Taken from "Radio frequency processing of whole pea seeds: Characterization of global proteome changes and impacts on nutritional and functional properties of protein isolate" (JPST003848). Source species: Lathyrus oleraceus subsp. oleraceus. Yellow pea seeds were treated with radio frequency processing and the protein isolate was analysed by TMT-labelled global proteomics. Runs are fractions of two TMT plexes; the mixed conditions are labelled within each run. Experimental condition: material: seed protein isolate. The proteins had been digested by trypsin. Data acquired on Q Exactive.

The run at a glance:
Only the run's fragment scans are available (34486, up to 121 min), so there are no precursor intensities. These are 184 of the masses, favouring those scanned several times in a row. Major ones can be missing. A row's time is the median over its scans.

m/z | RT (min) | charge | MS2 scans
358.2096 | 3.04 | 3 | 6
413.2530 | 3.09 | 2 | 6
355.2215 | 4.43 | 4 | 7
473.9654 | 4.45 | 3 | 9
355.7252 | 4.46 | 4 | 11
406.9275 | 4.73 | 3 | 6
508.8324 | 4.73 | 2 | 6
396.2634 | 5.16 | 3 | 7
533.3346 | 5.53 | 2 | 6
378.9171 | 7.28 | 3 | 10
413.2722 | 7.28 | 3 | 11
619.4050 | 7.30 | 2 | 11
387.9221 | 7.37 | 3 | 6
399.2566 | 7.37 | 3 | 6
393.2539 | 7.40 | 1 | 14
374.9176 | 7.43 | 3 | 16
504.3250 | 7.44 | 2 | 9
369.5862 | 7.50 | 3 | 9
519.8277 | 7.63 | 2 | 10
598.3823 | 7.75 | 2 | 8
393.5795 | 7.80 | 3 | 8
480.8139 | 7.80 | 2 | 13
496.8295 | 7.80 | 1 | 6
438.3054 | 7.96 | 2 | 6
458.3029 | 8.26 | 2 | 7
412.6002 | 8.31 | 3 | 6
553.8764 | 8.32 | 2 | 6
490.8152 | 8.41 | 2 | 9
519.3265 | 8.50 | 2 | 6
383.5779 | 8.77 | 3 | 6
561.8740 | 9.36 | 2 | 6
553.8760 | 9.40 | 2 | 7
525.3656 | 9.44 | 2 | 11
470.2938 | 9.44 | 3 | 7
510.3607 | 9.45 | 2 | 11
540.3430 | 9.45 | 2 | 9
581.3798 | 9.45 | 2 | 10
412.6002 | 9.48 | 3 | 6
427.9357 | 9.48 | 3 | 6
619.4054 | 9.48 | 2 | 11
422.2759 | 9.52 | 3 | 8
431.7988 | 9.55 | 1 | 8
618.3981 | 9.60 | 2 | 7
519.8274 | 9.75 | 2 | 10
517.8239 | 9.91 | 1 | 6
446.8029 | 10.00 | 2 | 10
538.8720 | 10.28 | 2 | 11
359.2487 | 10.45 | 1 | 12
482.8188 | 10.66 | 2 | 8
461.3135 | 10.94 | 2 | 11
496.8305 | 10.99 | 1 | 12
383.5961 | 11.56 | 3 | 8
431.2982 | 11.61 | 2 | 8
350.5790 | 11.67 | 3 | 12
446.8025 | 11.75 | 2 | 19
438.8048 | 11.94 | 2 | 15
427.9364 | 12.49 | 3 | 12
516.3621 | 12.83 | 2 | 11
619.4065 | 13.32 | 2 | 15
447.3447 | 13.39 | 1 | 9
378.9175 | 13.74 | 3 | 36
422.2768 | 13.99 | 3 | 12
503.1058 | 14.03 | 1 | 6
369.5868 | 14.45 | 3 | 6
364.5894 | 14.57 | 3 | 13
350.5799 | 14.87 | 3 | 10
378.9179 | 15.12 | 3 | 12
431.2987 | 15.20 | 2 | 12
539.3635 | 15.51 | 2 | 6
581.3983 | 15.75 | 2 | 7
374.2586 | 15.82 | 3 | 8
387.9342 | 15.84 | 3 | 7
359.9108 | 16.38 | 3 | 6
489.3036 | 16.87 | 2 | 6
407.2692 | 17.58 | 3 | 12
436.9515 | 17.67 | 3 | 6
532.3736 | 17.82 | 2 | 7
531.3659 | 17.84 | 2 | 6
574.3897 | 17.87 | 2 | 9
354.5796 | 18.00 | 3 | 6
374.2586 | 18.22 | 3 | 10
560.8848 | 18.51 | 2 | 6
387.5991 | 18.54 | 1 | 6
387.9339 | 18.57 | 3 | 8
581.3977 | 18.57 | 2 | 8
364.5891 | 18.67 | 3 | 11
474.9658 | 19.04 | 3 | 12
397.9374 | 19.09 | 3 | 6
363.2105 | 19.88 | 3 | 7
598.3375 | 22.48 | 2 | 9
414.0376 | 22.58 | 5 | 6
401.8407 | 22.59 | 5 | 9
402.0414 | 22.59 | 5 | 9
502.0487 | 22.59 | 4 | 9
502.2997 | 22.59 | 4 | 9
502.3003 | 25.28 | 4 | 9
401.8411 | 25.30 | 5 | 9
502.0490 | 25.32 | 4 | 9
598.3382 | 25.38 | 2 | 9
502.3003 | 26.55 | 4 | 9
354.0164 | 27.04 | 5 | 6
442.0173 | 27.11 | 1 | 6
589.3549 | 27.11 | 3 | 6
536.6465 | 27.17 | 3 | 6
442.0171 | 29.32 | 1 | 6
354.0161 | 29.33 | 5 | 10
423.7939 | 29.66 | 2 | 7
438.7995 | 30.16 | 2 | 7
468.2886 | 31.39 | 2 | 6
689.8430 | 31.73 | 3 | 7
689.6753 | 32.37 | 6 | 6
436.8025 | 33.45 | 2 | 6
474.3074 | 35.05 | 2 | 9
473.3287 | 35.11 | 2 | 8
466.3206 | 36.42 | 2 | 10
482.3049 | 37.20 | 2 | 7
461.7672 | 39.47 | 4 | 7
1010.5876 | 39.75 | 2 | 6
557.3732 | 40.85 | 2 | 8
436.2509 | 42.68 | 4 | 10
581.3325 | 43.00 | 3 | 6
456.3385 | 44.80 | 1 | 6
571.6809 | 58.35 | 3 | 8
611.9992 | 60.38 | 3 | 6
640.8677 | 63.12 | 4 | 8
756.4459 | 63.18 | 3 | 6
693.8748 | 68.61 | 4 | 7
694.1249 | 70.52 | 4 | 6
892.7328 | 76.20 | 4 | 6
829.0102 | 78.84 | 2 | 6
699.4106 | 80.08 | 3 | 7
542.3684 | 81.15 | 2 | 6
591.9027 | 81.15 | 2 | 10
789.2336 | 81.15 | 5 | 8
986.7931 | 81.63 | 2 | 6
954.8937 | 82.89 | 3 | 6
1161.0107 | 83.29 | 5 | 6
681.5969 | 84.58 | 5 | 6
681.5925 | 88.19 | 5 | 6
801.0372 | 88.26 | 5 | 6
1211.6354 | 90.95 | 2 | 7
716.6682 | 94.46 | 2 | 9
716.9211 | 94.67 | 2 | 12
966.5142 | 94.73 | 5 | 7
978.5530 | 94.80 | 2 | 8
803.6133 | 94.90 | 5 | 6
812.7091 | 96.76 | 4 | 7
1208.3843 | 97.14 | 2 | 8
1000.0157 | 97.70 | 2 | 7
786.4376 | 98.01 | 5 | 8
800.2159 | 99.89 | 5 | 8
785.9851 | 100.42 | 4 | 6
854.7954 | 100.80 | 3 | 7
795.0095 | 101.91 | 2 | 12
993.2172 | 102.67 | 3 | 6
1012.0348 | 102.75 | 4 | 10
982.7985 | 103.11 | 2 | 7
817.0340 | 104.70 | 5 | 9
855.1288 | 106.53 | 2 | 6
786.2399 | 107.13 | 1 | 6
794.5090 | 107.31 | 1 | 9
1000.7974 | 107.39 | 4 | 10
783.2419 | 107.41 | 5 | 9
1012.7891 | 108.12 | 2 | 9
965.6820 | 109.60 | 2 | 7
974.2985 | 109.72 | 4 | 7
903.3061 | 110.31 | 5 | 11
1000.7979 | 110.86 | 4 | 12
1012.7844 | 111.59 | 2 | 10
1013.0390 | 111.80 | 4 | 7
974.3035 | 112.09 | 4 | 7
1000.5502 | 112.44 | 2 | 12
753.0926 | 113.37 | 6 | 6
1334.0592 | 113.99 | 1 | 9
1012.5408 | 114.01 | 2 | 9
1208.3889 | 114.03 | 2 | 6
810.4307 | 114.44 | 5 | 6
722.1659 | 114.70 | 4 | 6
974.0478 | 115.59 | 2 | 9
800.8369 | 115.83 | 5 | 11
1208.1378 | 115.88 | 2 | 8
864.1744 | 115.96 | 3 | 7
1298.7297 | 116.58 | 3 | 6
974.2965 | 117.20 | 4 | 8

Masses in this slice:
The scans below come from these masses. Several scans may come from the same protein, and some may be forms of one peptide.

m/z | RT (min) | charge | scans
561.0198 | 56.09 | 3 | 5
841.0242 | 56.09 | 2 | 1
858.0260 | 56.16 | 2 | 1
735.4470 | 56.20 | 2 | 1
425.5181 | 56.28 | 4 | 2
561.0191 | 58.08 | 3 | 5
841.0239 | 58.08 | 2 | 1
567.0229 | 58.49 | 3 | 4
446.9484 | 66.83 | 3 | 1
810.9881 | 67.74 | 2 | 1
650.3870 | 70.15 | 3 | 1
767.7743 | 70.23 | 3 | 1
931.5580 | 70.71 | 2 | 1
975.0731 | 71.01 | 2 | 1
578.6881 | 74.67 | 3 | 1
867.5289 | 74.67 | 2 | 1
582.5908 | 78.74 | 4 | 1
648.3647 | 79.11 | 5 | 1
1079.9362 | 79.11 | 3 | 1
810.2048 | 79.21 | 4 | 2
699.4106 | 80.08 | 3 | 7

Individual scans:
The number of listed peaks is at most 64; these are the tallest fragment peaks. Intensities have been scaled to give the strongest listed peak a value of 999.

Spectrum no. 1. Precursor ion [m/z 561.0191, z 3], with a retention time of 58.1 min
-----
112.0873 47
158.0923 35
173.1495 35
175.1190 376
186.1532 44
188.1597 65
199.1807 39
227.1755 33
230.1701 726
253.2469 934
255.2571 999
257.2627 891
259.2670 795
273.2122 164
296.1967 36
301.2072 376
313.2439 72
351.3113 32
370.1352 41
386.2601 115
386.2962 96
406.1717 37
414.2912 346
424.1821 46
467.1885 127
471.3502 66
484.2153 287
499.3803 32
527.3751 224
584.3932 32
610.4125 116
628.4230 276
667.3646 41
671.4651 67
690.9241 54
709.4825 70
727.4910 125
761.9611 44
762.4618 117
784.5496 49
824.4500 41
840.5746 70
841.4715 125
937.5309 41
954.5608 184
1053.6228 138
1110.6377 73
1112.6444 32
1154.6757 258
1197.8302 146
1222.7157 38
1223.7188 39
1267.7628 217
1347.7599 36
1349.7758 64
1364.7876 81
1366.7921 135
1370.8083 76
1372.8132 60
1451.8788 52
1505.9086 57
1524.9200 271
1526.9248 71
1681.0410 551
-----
Peaks accounted for: immonium R-NH3 112.0873, y1-NH3 158.0923, y1 175.1190, cleaved tag 230.1701, a1 273.2122, b1 301.2072, y3-NH3 370.1352, a2 386.2962, b2 414.2912, y4-NH3 467.1885, y4 484.2153, a3 499.3803, b3 527.3751, b4-H2O 610.4125, b4 628.4230, internal K[+229.1629]PD[-18.0106]D 667.3646, internal TVLK[+229.1629] 671.4651, y10 2+ 690.9241, b5-H2O 709.4825, b5 727.4910, y5-NH3 824.4500, b6 840.5746, y5 841.4715, y6-NH3 937.5309, y6 954.5608, y7 1053.6228, y8 1154.6757, b7 1197.8302, y9 1267.7628, precursor 1681.0410
Likeliest peptide: [+229.1629]-AILTVLK[+229.1629]PD[-18.0106]DR
Probability correct: 45%
Runners-up: [+229.1629]-AILTVLK[+229.1629]PDD[-18.0106]R, 45%
The fragments leave the site open.

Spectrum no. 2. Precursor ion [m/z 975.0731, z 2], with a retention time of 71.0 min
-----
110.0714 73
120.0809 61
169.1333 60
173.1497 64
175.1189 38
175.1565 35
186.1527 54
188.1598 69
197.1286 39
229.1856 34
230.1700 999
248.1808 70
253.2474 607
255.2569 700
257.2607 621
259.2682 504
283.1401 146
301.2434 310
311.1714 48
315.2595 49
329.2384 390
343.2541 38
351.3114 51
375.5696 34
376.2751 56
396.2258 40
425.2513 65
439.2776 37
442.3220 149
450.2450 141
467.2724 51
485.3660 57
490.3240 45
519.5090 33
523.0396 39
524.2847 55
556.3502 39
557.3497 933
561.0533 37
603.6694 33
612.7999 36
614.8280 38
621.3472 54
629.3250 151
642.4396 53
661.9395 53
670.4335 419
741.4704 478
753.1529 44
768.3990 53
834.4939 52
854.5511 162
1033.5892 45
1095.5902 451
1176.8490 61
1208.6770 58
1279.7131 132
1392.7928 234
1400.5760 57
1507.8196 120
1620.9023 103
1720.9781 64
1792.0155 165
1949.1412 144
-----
Peaks accounted for: internal PV-CO 169.1333, internal PV 197.1286, cleaved tag 230.1700, internal PGQ 283.1401, a1 301.2434, internal PVN 311.1714, b1 329.2384, internal PGQL 396.2258, b2 442.3220, internal PVNR 467.2724, internal PGQLQ 524.2847, b3 557.3497, internal PVNRPG 621.3472, y6 629.3250, a4 642.4396, b4 670.4335, b5 741.4704, y7-NH3 768.3990, b6 854.5511, y10 1095.5902, y11 1208.6770, y12 1279.7131, y13 1392.7928, y14 1507.8196, y15 1620.9023, precursor 1949.1412
Likeliest peptide: [+229.1629]-VLDLAIPVNRPGQLQS
Probability correct: 50%
Runners-up: [+229.1629]-VLDLAIPVNRPGQIQS, 50%
Mass alone cannot separate the I and L versions.

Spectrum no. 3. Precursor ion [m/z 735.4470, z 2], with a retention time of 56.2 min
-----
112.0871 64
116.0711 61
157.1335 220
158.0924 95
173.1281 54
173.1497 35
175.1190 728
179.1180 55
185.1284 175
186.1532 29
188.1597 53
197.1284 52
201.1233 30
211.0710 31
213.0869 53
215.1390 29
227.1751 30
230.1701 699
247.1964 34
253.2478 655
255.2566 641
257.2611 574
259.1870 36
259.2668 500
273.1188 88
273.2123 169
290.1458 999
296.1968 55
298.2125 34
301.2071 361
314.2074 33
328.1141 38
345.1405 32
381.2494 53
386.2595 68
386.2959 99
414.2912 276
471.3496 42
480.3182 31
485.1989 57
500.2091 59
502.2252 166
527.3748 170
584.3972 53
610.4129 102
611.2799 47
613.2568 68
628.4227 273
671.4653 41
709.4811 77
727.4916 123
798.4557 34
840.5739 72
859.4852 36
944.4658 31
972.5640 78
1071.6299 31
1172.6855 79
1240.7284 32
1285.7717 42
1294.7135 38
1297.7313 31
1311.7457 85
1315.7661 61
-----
Peaks accounted for: immonium R-NH3 112.0871, a2 157.1335, y1-NH3 158.0924, y1 175.1190, b2 185.1284, cleaved tag 230.1701, y2-NH3 273.1188, y2 290.1458, internal LTV-H2O 296.1968, b3 298.2125, internal LTV 314.2074, internal PDD 328.1141, b4-H2O 381.2494, b5-H2O 480.3182, y4-NH3 485.1989, y4 502.2252, internal TVLK[+229.1629] 671.4653, y5 859.4852, y6 972.5640, y7 1071.6299, y8 1172.6855, y9 1285.7717
Likeliest peptide: AILTVLK[+229.1629]PDDR
Probability correct: 99%

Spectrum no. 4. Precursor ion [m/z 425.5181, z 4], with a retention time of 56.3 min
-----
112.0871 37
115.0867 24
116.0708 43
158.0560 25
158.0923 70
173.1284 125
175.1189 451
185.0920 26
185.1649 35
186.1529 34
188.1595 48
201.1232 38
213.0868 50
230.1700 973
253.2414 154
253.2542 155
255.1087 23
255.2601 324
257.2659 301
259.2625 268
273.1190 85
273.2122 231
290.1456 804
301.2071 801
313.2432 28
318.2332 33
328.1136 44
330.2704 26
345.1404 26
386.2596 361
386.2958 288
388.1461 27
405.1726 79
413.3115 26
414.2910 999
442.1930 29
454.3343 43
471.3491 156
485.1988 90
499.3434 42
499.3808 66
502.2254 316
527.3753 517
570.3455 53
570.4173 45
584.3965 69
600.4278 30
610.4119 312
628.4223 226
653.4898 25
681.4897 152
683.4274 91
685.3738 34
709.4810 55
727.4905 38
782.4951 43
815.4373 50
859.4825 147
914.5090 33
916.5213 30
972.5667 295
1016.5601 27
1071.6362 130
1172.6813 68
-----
Compared with scan 3, this peptide measures about 229.16 Da heavier. Shared peaks include scan 3's y1, y2, y4, y5, y6, y7 and y8. Shifted by that mass: that scan's b2 to 414.2910, b3 to 527.3753.
Peaks accounted for: immonium R-NH3 112.0871, y1-NH3 158.0923, internal TV-CO 173.1284, y1 175.1189, internal PD-CO 185.0920, internal TV 201.1232, internal PD 213.0868, cleaved tag 230.1700, y2-NH3 273.1190, a1 273.2122, y2 290.1456, b1 301.2071, internal PDD 328.1136, a2 386.2958, y3-NH3 388.1461, y3 405.1726, b2 414.2910, internal LK[+229.1629] 471.3491, y4-NH3 485.1988, a3 499.3808, y4 502.2254, b3 527.3753, internal K[+229.1629]PD 570.3455, internal VLK[+229.1629] 570.4173, a4 600.4278, b4-H2O 610.4119, b4 628.4223, internal LK[+229.1629]PD 683.4274, internal K[+229.1629]PDD 685.3738, b5-H2O 709.4810, b5 727.4905, y5 859.4825, y6 972.5667, y7 1071.6362, y8 1172.6813
Likeliest peptide: [+229.1629]-AILTVLK[+229.1629]PDDR
Probability correct: 99%

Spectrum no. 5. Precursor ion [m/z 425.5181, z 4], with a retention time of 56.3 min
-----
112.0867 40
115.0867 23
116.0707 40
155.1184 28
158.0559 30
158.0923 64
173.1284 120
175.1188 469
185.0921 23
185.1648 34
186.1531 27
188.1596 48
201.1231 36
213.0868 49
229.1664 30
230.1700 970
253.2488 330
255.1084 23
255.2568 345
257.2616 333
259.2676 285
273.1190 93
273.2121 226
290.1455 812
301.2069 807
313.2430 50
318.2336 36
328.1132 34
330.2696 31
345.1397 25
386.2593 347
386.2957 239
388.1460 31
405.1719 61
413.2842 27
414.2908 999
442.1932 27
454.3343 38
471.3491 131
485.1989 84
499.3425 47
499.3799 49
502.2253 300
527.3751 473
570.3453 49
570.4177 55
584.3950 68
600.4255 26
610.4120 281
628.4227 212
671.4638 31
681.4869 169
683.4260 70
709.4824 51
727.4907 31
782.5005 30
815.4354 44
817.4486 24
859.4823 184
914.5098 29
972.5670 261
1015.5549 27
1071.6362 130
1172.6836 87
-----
Same precursor as scan 4 and at about the same time. Recurring here: scan 4's y1, y2, y3, y4, y5, y6, y7 and y8.
Peaks accounted for: immonium R-NH3 112.0867, y1-NH3 158.0923, internal TV-CO 173.1284, y1 175.1188, internal PD-CO 185.0921, internal TV 201.1231, internal PD 213.0868, cleaved tag 230.1700, y2-NH3 273.1190, a1 273.2121, y2 290.1455, b1 301.2069, internal PDD 328.1132, a2 386.2957, y3-NH3 388.1460, y3 405.1719, b2 414.2908, internal LK[+229.1629] 471.3491, y4-NH3 485.1989, a3 499.3799, y4 502.2253, b3 527.3751, internal K[+229.1629]PD 570.3453, internal VLK[+229.1629] 570.4177, a4 600.4255, b4-H2O 610.4120, b4 628.4227, internal TVLK[+229.1629] 671.4638, internal LK[+229.1629]PD 683.4260, b5-H2O 709.4824, b5 727.4907, y5 859.4823, y6 972.5670, y7 1071.6362, y8 1172.6836
Likeliest peptide: [+229.1629]-AILTVLK[+229.1629]PDDR
Probability correct: 99%

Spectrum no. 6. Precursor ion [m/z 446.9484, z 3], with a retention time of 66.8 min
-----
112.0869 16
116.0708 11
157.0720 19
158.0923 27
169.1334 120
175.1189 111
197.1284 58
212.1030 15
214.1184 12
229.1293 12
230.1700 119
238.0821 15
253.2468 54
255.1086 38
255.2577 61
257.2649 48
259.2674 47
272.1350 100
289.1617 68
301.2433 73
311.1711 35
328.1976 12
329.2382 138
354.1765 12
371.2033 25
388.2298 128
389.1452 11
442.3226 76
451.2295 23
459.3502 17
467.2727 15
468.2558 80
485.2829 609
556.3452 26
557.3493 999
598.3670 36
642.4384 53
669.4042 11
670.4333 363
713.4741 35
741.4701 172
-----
Peaks accounted for: immonium R-NH3 112.0869, y1-NH3 158.0923, internal PV-CO 169.1334, y1 175.1189, internal PV 197.1284, internal VN 214.1184, cleaved tag 230.1700, y2-NH3 272.1350, y2 289.1617, a1 301.2433, internal PVN 311.1711, b1 329.2382, y3-NH3 371.2033, y3 388.2298, b2 442.3226, y4-H2O 467.2727, y4-NH3 468.2558, y4 485.2829, b3 557.3493, y5 598.3670, a4 642.4384, y6 669.4042, b4 670.4333, a5 713.4741, b5 741.4701
Likeliest peptide: [+229.1629]-VLDLAIPVNR
Probability correct: 99%

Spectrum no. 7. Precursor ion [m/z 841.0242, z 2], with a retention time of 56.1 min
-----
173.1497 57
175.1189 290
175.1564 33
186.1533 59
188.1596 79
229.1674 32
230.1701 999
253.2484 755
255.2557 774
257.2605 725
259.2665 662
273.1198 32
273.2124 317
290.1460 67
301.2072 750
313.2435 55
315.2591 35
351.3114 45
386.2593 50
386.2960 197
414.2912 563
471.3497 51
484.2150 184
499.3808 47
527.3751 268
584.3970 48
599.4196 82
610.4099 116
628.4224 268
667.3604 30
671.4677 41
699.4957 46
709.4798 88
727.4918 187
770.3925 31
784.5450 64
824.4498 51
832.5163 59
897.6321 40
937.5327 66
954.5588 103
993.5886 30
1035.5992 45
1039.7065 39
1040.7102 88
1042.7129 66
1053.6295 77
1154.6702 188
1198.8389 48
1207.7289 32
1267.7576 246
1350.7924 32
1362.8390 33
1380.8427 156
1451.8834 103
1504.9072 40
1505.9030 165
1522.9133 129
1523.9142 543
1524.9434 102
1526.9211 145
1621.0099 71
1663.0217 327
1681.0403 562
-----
Relative to scan 4, this peptide measures about 18.01 Da lighter. Recurring here: scan 4's b1, b2, b3, b4, b5, y1 and y2. Moved by the same mass: scan 4's y4 to 484.2150, y6 to 954.5588, y7 to 1053.6295, y8 to 1154.6702.
Peaks accounted for: y1 175.1189, cleaved tag 230.1701, y2-NH3 273.1198, a1 273.2124, y2 290.1460, b1 301.2072, a2 386.2960, b2 414.2912, y4 484.2150, a3 499.3808, b3 527.3751, b7 2+ 599.4196, b4-H2O 610.4099, b4 628.4224, internal K[+229.1629]PD[-18.0106]D 667.3604, internal TVLK[+229.1629] 671.4677, a5 699.4957, b5-H2O 709.4798, b5 727.4918, y5-NH3 824.4498, precursor-NH3 2+ 832.5163, y6-NH3 937.5327, y6 954.5588, y7 1053.6295, y8 1154.6702, y9 1267.7576, y10-H2O 1362.8390, y10 1380.8427, precursor 1681.0403
Likeliest peptide: [+229.1629]-AILTVLK[+229.1629]PD[-18.0106]DR
Probability correct: 85%

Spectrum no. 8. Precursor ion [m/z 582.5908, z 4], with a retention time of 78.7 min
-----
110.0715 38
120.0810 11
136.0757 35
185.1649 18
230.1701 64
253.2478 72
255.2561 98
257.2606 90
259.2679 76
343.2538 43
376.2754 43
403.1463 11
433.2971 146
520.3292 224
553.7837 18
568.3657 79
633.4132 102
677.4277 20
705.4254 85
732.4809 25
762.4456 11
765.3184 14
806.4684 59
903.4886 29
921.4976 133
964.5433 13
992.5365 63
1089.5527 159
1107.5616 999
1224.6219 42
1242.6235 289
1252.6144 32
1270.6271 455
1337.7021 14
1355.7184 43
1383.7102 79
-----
Peaks accounted for: immonium H 110.0715, immonium Y 136.0757, cleaved tag 230.1701, b1 343.2538, y1 376.2754, internal TDAD 403.1463, y2 433.2971, y3 520.3292, b3 568.3657, y4 633.4132, a4 677.4277, b4 705.4254, y5 732.4809, b5 806.4684, b6-H2O 903.4886, b6 921.4976, a7 964.5433, b7 992.5365, b8-H2O 1089.5527, b8 1107.5616, a9 1242.6235, b9-H2O 1252.6144, b9 1270.6271, a10 1355.7184, b10 1383.7102
Likeliest peptide: [+229.1629]-LPQHTDADYILVVLSGK[+229.1629]
Probability correct: 99%

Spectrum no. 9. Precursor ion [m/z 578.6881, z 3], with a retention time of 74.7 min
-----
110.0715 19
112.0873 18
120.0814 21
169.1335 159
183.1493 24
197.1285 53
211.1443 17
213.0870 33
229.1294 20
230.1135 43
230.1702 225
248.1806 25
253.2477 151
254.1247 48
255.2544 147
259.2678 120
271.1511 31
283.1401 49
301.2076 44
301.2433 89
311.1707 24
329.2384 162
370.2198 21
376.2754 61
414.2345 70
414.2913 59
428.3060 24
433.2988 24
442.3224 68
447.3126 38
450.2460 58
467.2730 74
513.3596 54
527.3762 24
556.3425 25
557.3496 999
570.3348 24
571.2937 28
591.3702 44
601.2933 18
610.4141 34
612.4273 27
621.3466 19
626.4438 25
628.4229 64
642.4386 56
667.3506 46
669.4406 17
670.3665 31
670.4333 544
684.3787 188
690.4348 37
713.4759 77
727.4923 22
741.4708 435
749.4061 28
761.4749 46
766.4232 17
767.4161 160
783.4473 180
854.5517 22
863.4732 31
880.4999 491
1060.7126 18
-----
Peaks accounted for: immonium R-NH3 112.0873, internal PV-CO 169.1335, internal IP-CO 183.1493, internal PV 197.1285, internal IP 211.1443, cleaved tag 230.1702, internal NR 271.1511, internal PGQ 283.1401, a1 301.2433, internal PVN 311.1707, b1 329.2384, internal VNR 370.2198, y4 414.2345, b2 442.3224, internal PVNR 467.2730, b3 557.3496, y5 570.3348, internal PVNRPG 621.3466, a4 642.4386, y6-NH3 667.3506, b4 670.4333, y6 684.3787, a5 713.4759, b5 741.4708, y7-NH3 766.4232, y7 783.4473, b6 854.5517, y8-NH3 863.4732, y8 880.4999
Likeliest peptide: [+229.1629]-VLDLAIPVNRPGQL
Probability correct: 50%
Runners-up: [+229.1629]-VLDLAIPVNRPGQI, 50%
Mass alone cannot separate the I and L versions.

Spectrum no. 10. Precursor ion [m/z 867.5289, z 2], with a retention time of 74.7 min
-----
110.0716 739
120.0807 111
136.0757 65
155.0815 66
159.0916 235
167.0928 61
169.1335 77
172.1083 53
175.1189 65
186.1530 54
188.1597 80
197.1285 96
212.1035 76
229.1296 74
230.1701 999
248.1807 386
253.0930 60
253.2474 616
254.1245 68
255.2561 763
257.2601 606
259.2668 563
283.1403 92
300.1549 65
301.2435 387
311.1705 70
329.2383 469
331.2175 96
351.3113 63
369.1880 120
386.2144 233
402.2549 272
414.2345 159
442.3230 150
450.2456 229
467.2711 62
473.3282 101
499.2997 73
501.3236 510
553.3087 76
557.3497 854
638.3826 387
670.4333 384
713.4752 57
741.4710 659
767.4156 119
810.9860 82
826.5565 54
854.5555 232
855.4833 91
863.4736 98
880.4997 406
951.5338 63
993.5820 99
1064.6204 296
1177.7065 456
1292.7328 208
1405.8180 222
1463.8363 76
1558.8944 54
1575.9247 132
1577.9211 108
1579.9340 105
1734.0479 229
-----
Peaks accounted for: cleaved tag 230.1701, internal PGQ 283.1403, y3-NH3 300.1549, a1 301.2435, internal PVN 311.1705, b1 329.2383, y4 414.2345, b2 442.3230, internal PVNR 467.2711, y5-NH3 553.3087, b3 557.3497, b4 670.4333, a5 713.4752, b5 741.4710, a6 826.5565, b6 854.5555, y8-NH3 863.4736, y8 880.4997, y9 993.5820, y10 1064.6204, y11 1177.7065, y12 1292.7328, y13 1405.8180, precursor 1734.0479
Likeliest peptide: [+229.1629]-VLDLAIPVNRPGQL
Probability correct: 50%
Runners-up: [+229.1629]-VLDLAIPVNRPGQI, 50%
Mass alone cannot separate the I and L versions.

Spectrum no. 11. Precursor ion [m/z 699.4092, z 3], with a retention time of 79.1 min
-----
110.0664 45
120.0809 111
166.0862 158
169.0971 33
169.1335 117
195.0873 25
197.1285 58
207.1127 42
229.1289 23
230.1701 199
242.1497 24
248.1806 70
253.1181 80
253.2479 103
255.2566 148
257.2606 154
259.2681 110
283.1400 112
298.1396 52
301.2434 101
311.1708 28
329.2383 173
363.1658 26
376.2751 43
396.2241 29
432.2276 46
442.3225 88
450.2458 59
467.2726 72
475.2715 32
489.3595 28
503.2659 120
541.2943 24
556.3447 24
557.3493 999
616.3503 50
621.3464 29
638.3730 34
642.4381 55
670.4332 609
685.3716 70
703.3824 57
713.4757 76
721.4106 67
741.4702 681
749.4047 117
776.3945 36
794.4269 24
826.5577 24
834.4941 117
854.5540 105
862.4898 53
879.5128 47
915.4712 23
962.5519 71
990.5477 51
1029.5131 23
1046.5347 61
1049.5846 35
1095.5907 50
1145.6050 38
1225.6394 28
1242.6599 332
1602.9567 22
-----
Peaks accounted for: immonium F 120.0809, y1 166.0862, internal PV-CO 169.1335, internal PV 197.1285, cleaved tag 230.1701, internal QL 242.1497, y2 253.1181, internal PGQ 283.1400, a1 301.2434, internal PVN 311.1708, b1 329.2383, y3-H2O 363.1658, internal PGQL 396.2241, b2 442.3225, internal PVNR 467.2726, b3 557.3493, internal PVNRPG 621.3464, a4 642.4381, b4 670.4332, a5 713.4757, b5 741.4702, y7 776.3945, a6 826.5577, b6 854.5540, y8-NH3 915.4712, y9-NH3 1029.5131, y9 1046.5347, y10 1145.6050, y11-NH3 1225.6394, y11 1242.6599, b13 1602.9567
Likeliest peptide: [+229.1629]-VLDLAIPVNRPGQLQSF
Probability correct: 50%
Runners-up: [+229.1629]-VLDLAIPVNRPGQIQSF, 50%
Mass alone cannot separate the I and L versions.

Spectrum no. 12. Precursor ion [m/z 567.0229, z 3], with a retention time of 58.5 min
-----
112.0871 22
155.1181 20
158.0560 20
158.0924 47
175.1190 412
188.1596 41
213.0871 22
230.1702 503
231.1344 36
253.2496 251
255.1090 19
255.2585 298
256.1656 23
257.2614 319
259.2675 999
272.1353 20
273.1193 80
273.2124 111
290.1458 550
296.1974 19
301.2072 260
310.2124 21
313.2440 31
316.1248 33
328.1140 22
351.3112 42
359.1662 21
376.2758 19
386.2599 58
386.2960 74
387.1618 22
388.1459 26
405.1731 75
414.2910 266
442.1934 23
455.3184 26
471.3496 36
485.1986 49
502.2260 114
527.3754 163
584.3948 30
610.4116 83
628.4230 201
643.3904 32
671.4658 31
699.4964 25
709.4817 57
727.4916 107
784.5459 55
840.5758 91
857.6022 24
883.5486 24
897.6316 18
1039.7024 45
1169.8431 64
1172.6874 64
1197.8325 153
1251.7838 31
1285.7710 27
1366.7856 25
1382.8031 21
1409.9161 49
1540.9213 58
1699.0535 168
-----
The same neutral mass as scan 4, at another charge, but 2 min later. Shared peaks include that scan's b3, b4, b5, y1, y2, y3, y4 and y8.
Peaks accounted for: immonium R-NH3 112.0871, y1-NH3 158.0924, y1 175.1190, internal PD 213.0871, cleaved tag 230.1702, y2-H2O 272.1353, y2-NH3 273.1193, a1 273.2124, y2 290.1458, b1 301.2072, internal PDD 328.1140, a2 386.2960, y3-H2O 387.1618, y3-NH3 388.1459, y3 405.1731, b2 414.2910, internal K[+229.1629]P 455.3184, internal LK[+229.1629] 471.3496, y4-NH3 485.1986, y4 502.2260, b3 527.3754, b4-H2O 610.4116, b4 628.4230, y9 2+ 643.3904, internal TVLK[+229.1629] 671.4658, a5 699.4964, b5-H2O 709.4817, b5 727.4916, b6 840.5758, a7 1169.8431, y8 1172.6874, b7 1197.8325, y9 1285.7710, b9 1409.9161, precursor 1699.0535
Likeliest peptide: [+229.1629]-AILTVLK[+229.1629]PDDR
Probability correct: 99%

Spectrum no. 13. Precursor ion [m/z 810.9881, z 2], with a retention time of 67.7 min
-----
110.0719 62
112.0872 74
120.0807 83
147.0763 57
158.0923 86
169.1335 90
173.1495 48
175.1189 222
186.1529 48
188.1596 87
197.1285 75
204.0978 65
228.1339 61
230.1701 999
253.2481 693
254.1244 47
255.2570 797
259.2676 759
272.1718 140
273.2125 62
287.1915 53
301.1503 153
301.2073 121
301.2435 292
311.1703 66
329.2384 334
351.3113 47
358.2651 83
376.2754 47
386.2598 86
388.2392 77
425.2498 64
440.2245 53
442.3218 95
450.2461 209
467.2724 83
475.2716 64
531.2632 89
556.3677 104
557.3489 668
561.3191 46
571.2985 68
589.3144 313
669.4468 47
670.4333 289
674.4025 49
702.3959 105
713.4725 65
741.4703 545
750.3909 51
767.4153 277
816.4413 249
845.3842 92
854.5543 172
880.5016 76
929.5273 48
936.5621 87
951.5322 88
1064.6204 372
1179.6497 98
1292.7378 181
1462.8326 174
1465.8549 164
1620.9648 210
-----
Against scan 6, the neutral mass is about 282.14 Da heavier. Shared peaks include that scan's b1, b2, b3, b4 and b5. Shifted by that mass: that scan's y2 to 571.2985 (y5 here), y4 to 767.4153 (y7 here), y5 to 880.5016 (y8 here), y6 to 951.5322 (y9 here).
Peaks accounted for: immonium R-NH3 112.0872, y1 147.0763, y2 204.0978, cleaved tag 230.1701, y3 301.1503, a1 301.2435, internal PVN 311.1703, b1 329.2384, y4-NH3 440.2245, b2 442.3218, internal PVNR 467.2724, b3 557.3489, y5 571.2985, b4 670.4333, a5 713.4725, b5 741.4703, y7-NH3 750.3909, y7 767.4153, b6 854.5543, y8 880.5016, y9 951.5322, y10 1064.6204, y11 1179.6497, y12 1292.7378, precursor 1620.9648
Likeliest peptide: [+229.1629]-VLDLAIPVNRPGQ
Probability correct: 99%

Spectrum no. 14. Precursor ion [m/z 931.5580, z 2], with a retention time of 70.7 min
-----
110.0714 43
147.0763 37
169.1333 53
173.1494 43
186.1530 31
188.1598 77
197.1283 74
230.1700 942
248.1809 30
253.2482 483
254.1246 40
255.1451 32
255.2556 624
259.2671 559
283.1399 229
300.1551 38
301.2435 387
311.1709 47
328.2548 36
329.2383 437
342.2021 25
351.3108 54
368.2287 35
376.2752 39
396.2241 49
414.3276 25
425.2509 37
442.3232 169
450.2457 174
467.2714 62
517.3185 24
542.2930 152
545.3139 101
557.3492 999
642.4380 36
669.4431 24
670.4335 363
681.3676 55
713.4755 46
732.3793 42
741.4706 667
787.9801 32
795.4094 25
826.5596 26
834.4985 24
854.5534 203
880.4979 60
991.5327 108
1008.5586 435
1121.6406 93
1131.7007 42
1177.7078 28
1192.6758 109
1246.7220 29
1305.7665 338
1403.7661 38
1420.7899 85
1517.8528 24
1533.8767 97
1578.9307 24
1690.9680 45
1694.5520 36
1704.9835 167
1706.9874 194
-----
Peaks accounted for: y1 147.0763, internal PV-CO 169.1333, internal PV 197.1283, cleaved tag 230.1700, internal PGQ 283.1399, internal DLA 300.1551, a1 301.2435, internal PVN 311.1709, b1 329.2383, internal LDL 342.2021, internal PGQL 396.2241, a2 414.3276, b2 442.3232, internal PVNR 467.2714, y5 542.2930, b3 557.3492, a4 642.4380, b4 670.4335, y6-NH3 681.3676, a5 713.4755, b5 741.4706, y7-NH3 795.4094, a6 826.5596, b6 854.5534, y9-NH3 991.5327, y9 1008.5586, y10 1121.6406, y11 1192.6758, y12 1305.7665, y13-NH3 1403.7661, y13 1420.7899, y14 1533.8767
Likeliest peptide: [+229.1629]-VLDLAIPVNRPGQLQ
Probability correct: 50%
Runners-up: [+229.1629]-VLDLAIPVNRPGQIQ, 50%
Mass alone cannot separate the I and L versions.

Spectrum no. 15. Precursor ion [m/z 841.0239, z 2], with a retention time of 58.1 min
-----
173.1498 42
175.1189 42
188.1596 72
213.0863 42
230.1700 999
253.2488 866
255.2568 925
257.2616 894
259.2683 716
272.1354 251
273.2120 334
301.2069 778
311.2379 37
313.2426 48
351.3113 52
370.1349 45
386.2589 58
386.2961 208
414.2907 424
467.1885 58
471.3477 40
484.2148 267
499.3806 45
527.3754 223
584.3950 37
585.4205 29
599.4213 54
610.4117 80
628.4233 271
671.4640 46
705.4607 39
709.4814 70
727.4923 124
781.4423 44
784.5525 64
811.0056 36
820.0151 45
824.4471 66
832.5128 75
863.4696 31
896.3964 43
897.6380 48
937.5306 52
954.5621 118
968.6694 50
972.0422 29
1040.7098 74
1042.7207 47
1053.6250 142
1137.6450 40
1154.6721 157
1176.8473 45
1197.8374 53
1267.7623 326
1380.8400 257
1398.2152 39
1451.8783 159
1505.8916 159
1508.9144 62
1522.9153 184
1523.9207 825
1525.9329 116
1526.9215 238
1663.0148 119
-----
Same precursor as scan 7, but 2 min later. A modification may sit on another residue here, which would move the fragments between the two sites. Recurring here: that scan's b7 2+, y1, y4, y6, y7, y8, y9 and y10.
Peaks accounted for: y1 175.1189, cleaved tag 230.1700, y2 272.1354, a1 273.2120, b1 301.2069, y3-NH3 370.1349, a2 386.2961, b2 414.2907, y4-NH3 467.1885, y4 484.2148, a3 499.3806, b3 527.3754, b7 2+ 599.4213, b4-H2O 610.4117, b4 628.4233, internal TVLK[+229.1629] 671.4640, b9 2+ 705.4607, b5-H2O 709.4814, b5 727.4923, y5-NH3 824.4471, precursor-NH3 2+ 832.5128, y6-NH3 937.5306, y6 954.5621, y7 1053.6250, y8-NH3 1137.6450, y8 1154.6721, b7 1197.8374, y9 1267.7623, y10 1380.8400
Likeliest peptide: [+229.1629]-AILTVLK[+229.1629]PDD[-18.0106]R
Probability correct: 85%

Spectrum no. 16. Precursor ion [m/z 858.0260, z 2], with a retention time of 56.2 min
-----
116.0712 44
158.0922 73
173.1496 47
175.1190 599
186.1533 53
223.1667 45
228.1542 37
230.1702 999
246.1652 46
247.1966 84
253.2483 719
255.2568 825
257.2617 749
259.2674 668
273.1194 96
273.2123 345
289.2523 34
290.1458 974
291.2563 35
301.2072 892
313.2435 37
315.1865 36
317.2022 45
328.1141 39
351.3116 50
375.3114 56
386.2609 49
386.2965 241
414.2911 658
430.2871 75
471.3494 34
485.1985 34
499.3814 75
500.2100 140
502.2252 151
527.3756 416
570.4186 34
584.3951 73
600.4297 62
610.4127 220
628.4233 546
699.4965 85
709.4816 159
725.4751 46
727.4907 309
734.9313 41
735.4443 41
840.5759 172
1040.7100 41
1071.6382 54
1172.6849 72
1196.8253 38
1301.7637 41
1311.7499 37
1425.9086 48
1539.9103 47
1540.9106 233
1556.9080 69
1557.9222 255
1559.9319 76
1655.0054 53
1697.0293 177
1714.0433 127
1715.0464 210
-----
Relative to scan 12, this peptide measures about 15.99 Da heavier. The peaks in common include scan 12's b1, b2, b3, b4, b5, b6, y1 and y2. Moved by the same mass: that scan's b9 to 1425.9086, y9 to 1301.7637.
Peaks accounted for: y1-NH3 158.0922, y1 175.1190, cleaved tag 230.1702, y2-NH3 273.1194, a1 273.2123, y2 290.1458, b1 301.2072, a2 386.2965, b2 414.2911, internal LK[+229.1629] 471.3494, a3 499.3814, y4-H2O 500.2100, b3 527.3756, internal VLK[+229.1629] 570.4186, internal LK[+229.1629]P[+15.9949] 584.3951, a4 600.4297, b4-H2O 610.4127, b4 628.4233, a5 699.4965, b5-H2O 709.4816, b5 727.4907, b6 840.5759, y9 1301.7637, b9 1425.9086, precursor 1715.0464
Likeliest peptide: [+229.1629]-AILTVLK[+229.1629]P[+15.9949]DDR
Probability correct: 70%

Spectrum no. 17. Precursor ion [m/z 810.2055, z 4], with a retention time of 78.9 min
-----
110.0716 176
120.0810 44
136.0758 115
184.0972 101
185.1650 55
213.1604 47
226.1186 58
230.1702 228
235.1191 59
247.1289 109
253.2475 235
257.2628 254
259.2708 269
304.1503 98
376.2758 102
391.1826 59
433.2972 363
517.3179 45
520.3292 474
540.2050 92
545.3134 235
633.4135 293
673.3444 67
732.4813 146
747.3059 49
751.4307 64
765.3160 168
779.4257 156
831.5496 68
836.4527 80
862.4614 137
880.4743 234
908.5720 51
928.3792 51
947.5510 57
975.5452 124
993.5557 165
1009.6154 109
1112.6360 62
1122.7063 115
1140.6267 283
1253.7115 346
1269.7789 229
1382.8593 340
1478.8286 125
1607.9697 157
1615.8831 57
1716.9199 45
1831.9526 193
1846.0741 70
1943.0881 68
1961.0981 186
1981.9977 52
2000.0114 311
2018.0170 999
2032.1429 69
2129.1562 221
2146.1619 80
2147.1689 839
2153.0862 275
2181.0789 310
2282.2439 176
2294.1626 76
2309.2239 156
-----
Compared with scan 8, the neutral mass is about 910.46 Da heavier. Shared peaks include scan 8's y1, y2, y3, y4 and y5. Shifted by that mass: scan 8's b1 to 1253.7115 (b8 here), b3 to 1478.8286 (b10 here), b4 to 1615.8831 (b11 here), b5 to 1716.9199 (b12 here), b6 to 1831.9526 (b13 here).
Peaks accounted for: immonium H 110.0716, immonium F 120.0810, immonium Y 136.0758, internal LV-CO 185.1650, internal LV 213.1604, internal PQ 226.1186, cleaved tag 230.1702, internal PH 235.1191, y1 376.2758, y2 433.2972, a2 517.3179, y3 520.3292, b2 545.3134, y4 633.4135, b15 3+ 673.3444, y5 732.4813, a4 751.4307, b4 779.4257, y6 831.5496, b5-H2O 862.4614, b5 880.4743, b6-H2O 975.5452, b6 993.5557, a7 1112.6360, b7 1140.6267, b8 1253.7115, b10 1478.8286, b11 1615.8831, b12 1716.9199, b13 1831.9526, b15-H2O 2000.0114, b15 2018.0170, a16 2153.0862, b16 2181.0789, b17 2294.1626
Likeliest peptide: [+229.1629]-SK[+100.0160]PHTIFLPQHTDADYILVVLSGK[+229.1629]
Probability correct: 90%

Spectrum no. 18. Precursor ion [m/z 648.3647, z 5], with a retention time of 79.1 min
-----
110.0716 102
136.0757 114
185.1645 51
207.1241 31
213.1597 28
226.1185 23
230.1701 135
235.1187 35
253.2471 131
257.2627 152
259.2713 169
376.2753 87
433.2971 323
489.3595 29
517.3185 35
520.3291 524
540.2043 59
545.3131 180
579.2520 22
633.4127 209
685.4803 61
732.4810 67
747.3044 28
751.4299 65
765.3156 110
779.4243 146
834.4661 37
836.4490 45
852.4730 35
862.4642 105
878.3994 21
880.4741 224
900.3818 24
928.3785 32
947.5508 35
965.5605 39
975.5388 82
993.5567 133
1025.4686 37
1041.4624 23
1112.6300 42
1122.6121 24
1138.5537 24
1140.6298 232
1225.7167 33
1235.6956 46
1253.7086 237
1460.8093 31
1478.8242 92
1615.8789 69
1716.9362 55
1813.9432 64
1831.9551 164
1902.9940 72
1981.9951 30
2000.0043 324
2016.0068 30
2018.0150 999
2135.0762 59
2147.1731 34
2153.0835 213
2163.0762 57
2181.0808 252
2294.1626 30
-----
Same neutral mass as scan 17, in a different charge state and at about the same time. Recurring here: that scan's b15, b16, b17, y1, y2, y3, y4 and y5.
Peaks accounted for: immonium H 110.0716, immonium Y 136.0757, internal LV-CO 185.1645, internal PH-CO 207.1241, internal LV 213.1597, internal PQ 226.1185, cleaved tag 230.1701, internal PH 235.1187, y1 376.2753, y2 433.2971, a2 517.3185, y3 520.3291, b2 545.3131, internal PQHTD 579.2520, y4 633.4127, y5 732.4810, a4 751.4299, b4 779.4243, a5 852.4730, b5-H2O 862.4642, b5 880.4741, a6 965.5605, b6-H2O 975.5388, b6 993.5567, a7 1112.6300, b7-H2O 1122.6121, b7 1140.6298, a8 1225.7167, b8-H2O 1235.6956, b8 1253.7086, b10-H2O 1460.8093, b10 1478.8242, b11 1615.8789, b12 1716.9362, b13-H2O 1813.9432, b13 1831.9551, b14 1902.9940, b15-H2O 2000.0043, b15 2018.0150, a16 2153.0835, b16-H2O 2163.0762, b16 2181.0808, b17 2294.1626
Likeliest peptide: [+229.1629]-SK[+100.0160]PHTIFLPQHTDADYILVVLSGK[+229.1629]
Probability correct: 90%

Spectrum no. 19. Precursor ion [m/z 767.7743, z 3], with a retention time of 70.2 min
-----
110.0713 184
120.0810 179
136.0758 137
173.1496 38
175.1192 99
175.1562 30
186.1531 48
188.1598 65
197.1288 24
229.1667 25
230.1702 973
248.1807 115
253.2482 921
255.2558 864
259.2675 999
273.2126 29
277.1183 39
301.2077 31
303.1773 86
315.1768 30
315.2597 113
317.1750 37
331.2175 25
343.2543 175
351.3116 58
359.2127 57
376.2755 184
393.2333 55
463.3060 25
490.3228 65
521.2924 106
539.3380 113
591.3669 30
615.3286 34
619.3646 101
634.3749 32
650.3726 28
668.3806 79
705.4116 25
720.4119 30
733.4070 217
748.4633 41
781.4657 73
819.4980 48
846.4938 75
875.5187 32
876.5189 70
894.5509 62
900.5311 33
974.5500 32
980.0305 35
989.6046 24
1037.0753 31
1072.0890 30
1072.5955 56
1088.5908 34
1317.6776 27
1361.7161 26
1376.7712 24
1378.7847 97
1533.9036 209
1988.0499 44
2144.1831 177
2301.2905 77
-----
Peaks accounted for: immonium F 120.0810, immonium Y 136.0758, cleaved tag 230.1702, a1 315.2597, b1 343.2543, y1 376.2755, b2 490.3228, y2 539.3380, a3 591.3669, b3 619.3646, y3-H2O 650.3726, y3 668.3806, a4 705.4116, b4 733.4070, y4 781.4657, b5 846.4938, y5 894.5509, b6 974.5500, y13 2+ 980.0305, b7 1088.5908, precursor 2301.2905
Likeliest peptide: [+229.1629]-IFENLQNYRLLEYK[+229.1629]
Probability correct: 99%

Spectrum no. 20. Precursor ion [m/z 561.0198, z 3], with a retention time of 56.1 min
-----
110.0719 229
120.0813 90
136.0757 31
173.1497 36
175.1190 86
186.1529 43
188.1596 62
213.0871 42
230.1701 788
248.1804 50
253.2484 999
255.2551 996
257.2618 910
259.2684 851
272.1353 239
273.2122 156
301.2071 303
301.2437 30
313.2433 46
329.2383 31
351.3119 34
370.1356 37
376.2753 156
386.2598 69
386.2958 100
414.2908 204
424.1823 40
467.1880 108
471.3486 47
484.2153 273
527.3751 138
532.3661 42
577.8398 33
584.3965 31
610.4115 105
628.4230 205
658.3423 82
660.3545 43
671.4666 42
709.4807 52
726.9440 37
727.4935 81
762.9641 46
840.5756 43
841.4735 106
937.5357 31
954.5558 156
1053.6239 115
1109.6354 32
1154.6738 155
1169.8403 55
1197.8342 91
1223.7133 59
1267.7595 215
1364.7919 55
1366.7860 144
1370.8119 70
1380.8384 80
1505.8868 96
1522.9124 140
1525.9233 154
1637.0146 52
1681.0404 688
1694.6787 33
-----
The same neutral mass as scan 7, in a different charge state and at about the same time. A modification may sit on another residue here, which would move the fragments between the two sites. Recurring here: that scan's b5, y1, y4, y6, y7, y8, y9 and y10.
Peaks accounted for: y1 175.1190, cleaved tag 230.1701, y2 272.1353, a1 273.2122, b1 301.2071, y3-NH3 370.1356, a2 386.2958, b2 414.2908, y4-NH3 467.1880, y4 484.2153, b3 527.3751, y8 2+ 577.8398, b4-H2O 610.4115, b4 628.4230, internal TVLK[+229.1629] 671.4666, b5-H2O 709.4807, b5 727.4935, b6 840.5756, y5 841.4735, y6-NH3 937.5357, y6 954.5558, y7 1053.6239, y8 1154.6738, a7 1169.8403, b7 1197.8342, y9 1267.7595, y10 1380.8384, precursor 1681.0404
Likeliest peptide: [+229.1629]-AILTVLK[+229.1629]PDD[-18.0106]R
Probability correct: 85%

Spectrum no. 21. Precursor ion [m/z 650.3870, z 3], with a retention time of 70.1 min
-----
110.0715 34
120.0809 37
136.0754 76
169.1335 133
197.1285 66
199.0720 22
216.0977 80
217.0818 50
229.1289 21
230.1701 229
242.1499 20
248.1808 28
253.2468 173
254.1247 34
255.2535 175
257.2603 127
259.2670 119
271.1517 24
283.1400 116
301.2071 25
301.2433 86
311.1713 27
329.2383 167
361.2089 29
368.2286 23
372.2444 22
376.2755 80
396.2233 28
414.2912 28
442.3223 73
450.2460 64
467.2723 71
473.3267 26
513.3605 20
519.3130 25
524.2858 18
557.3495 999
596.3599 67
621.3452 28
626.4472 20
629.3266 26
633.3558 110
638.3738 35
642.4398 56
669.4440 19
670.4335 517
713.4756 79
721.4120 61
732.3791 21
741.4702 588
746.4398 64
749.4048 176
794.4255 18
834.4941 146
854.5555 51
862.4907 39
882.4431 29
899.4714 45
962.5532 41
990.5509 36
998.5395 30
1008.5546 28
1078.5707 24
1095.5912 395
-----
Peaks accounted for: internal PV-CO 169.1335, internal PV 197.1285, y2-H2O 216.0977, y2-NH3 217.0818, cleaved tag 230.1701, internal QL 242.1499, internal NR 271.1517, internal PGQ 283.1400, a1 301.2433, internal PVN 311.1713, b1 329.2383, internal PGQL 396.2233, b2 442.3223, internal PVNR 467.2723, internal PGQLQ 524.2858, b3 557.3495, internal PVNRPG 621.3452, y6 629.3266, a4 642.4398, b4 670.4335, a5 713.4756, b5 741.4702, b6 854.5555, y8-NH3 882.4431, y8 899.4714, y9 998.5395, y10-NH3 1078.5707, y10 1095.5912
Likeliest peptide: [+229.1629]-VLDLAIPVNRPGQLQS
Probability correct: 50%
Runners-up: [+229.1629]-VLDLAIPVNRPGQIQS, 50%
Mass alone cannot separate the I and L versions.

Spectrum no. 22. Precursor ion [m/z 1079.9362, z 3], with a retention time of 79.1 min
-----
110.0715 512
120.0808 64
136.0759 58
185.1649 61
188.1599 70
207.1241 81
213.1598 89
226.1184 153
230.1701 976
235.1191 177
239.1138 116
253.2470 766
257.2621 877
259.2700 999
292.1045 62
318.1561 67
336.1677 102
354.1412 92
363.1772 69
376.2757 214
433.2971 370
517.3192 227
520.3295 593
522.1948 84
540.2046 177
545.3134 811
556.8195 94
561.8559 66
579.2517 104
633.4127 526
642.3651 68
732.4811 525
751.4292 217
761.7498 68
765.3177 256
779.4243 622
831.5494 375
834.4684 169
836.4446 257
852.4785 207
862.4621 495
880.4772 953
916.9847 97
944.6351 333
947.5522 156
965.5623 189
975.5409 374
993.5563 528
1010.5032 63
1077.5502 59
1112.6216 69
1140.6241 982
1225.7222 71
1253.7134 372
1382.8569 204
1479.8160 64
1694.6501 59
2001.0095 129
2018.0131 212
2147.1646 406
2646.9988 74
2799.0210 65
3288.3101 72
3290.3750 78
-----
The same neutral mass as scan 18, at another charge and at about the same time. The peaks in common include that scan's b7, b8, b15, y1, y2, y3, y4 and y5.
Peaks accounted for: immonium H 110.0715, immonium F 120.0808, immonium Y 136.0759, internal LV-CO 185.1649, internal PH-CO 207.1241, internal LV 213.1598, internal PQ 226.1184, cleaved tag 230.1701, internal PH 235.1191, internal HT 239.1138, internal PHT-H2O 318.1561, internal PHT 336.1677, internal HTD 354.1412, internal PQH 363.1772, y1 376.2757, y2 433.2971, a2 517.3192, y3 520.3295, b2 545.3134, internal PQHTD 579.2517, y4 633.4127, b3 642.3651, y5 732.4811, a4 751.4292, b4 779.4243, y6 831.5494, a5 852.4785, b5-H2O 862.4621, b5 880.4772, y7 944.6351, a6 965.5623, b6-H2O 975.5409, b6 993.5563, b7 1140.6241, a8 1225.7222, b8 1253.7134, b15 2018.0131
Likeliest peptide: [+229.1629]-SK[+100.0160]PHTIFLPQHTDADYILVVLSGK[+229.1629]
Probability correct: 90%

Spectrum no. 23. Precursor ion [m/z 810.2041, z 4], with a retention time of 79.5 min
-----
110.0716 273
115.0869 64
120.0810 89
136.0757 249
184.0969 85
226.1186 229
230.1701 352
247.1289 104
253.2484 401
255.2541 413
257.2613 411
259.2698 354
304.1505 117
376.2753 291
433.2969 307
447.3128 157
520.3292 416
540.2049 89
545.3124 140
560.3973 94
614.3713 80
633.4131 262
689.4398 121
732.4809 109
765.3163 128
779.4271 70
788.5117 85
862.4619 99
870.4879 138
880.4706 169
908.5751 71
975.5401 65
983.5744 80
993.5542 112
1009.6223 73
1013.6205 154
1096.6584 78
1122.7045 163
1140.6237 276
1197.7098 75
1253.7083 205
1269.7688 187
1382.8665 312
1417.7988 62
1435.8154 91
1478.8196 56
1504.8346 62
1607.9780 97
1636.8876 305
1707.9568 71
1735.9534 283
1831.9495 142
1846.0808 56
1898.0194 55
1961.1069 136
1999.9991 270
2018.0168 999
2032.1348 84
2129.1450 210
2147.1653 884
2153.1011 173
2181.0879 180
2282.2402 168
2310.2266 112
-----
Same neutral mass as scan 18, in a different charge state and at about the same time. The peaks in common include that scan's b13, b15, b16, y1, y2, y3, y4 and y5.
Peaks accounted for: immonium H 110.0716, immonium F 120.0810, immonium Y 136.0757, internal PQ 226.1186, cleaved tag 230.1701, y1 376.2753, y2 433.2969, y3 520.3292, b2 545.3124, a3 614.3713, y4 633.4131, y5 732.4809, b4 779.4271, b5-H2O 862.4619, b5 880.4706, b6-H2O 975.5401, b6 993.5542, b7 1140.6237, b8 1253.7083, b10 1478.8196, y12-NH3 1504.8346, b13 1831.9495, b15-H2O 1999.9991, b15 2018.0168, b16 2181.0879
Likeliest peptide: [+229.1629]-SK[+100.0160]PHTIFLPQHTDADYILVVLSGK[+229.1629]
Probability correct: 90%

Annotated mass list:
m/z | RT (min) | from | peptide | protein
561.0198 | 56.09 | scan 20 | [+229.1629]-AILTVLK[+229.1629]PDD[-18.0106]R | Vicilin (P13918)
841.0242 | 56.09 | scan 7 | [+229.1629]-AILTVLK[+229.1629]PD[-18.0106]DR | Vicilin (P13918)
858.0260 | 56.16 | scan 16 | [+229.1629]-AILTVLK[+229.1629]P[+15.9949]DDR (uncertain) | Vicilin (P13918), if the peptide is right
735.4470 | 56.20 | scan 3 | AILTVLK[+229.1629]PDDR | Vicilin (P13918)
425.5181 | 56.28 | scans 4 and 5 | [+229.1629]-AILTVLK[+229.1629]PDDR | Vicilin (P13918)
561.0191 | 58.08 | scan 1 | [+229.1629]-AILTVLK[+229.1629]PD[-18.0106]DR (site uncertain) | Vicilin (P13918)
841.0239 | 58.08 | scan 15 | [+229.1629]-AILTVLK[+229.1629]PDD[-18.0106]R | Vicilin (P13918)
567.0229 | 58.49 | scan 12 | [+229.1629]-AILTVLK[+229.1629]PDDR | Vicilin (P13918)
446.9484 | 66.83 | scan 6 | [+229.1629]-VLDLAIPVNR | Vicilin (P13918)
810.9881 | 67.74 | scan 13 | [+229.1629]-VLDLAIPVNRPGQ | Vicilin (P13918)
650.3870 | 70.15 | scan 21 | [+229.1629]-VLDLAIPVNRPGQLQS (I or L uncertain) | Vicilin (P13918)
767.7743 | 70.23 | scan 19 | [+229.1629]-IFENLQNYRLLEYK[+229.1629] | Vicilin (P13918)
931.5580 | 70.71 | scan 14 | [+229.1629]-VLDLAIPVNRPGQLQ (I or L uncertain) | Vicilin (P13918)
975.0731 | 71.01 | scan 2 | [+229.1629]-VLDLAIPVNRPGQLQS (I or L uncertain) | Vicilin (P13918)
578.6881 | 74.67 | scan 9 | [+229.1629]-VLDLAIPVNRPGQL (I or L uncertain) | Vicilin (P13918)
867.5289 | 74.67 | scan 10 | [+229.1629]-VLDLAIPVNRPGQL (I or L uncertain) | Vicilin (P13918)
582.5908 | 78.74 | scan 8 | [+229.1629]-LPQHTDADYILVVLSGK[+229.1629] | Vicilin (P13918)
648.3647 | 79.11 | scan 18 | [+229.1629]-SK[+100.0160]PHTIFLPQHTDADYILVVLSGK[+229.1629] | Vicilin (P13918)
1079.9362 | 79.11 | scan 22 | [+229.1629]-SK[+100.0160]PHTIFLPQHTDADYILVVLSGK[+229.1629] | Vicilin (P13918)
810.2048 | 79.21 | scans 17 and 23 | [+229.1629]-SK[+100.0160]PHTIFLPQHTDADYILVVLSGK[+229.1629] | Vicilin (P13918)
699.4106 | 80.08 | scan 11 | [+229.1629]-VLDLAIPVNRPGQLQSF (I or L uncertain) | Vicilin (P13918)

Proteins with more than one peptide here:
- Scans 1, 2, 3, 4, 5, 6, 7, 8, 9, 10, 11, 12, 13, 14, 15, 17, 18, 19, 20, 21, 22 and 23: 10 peptides of Vicilin (P13918). These scans cover residues 66-114 and 146-162 of its 459 residues. Scan 16 may belong here too.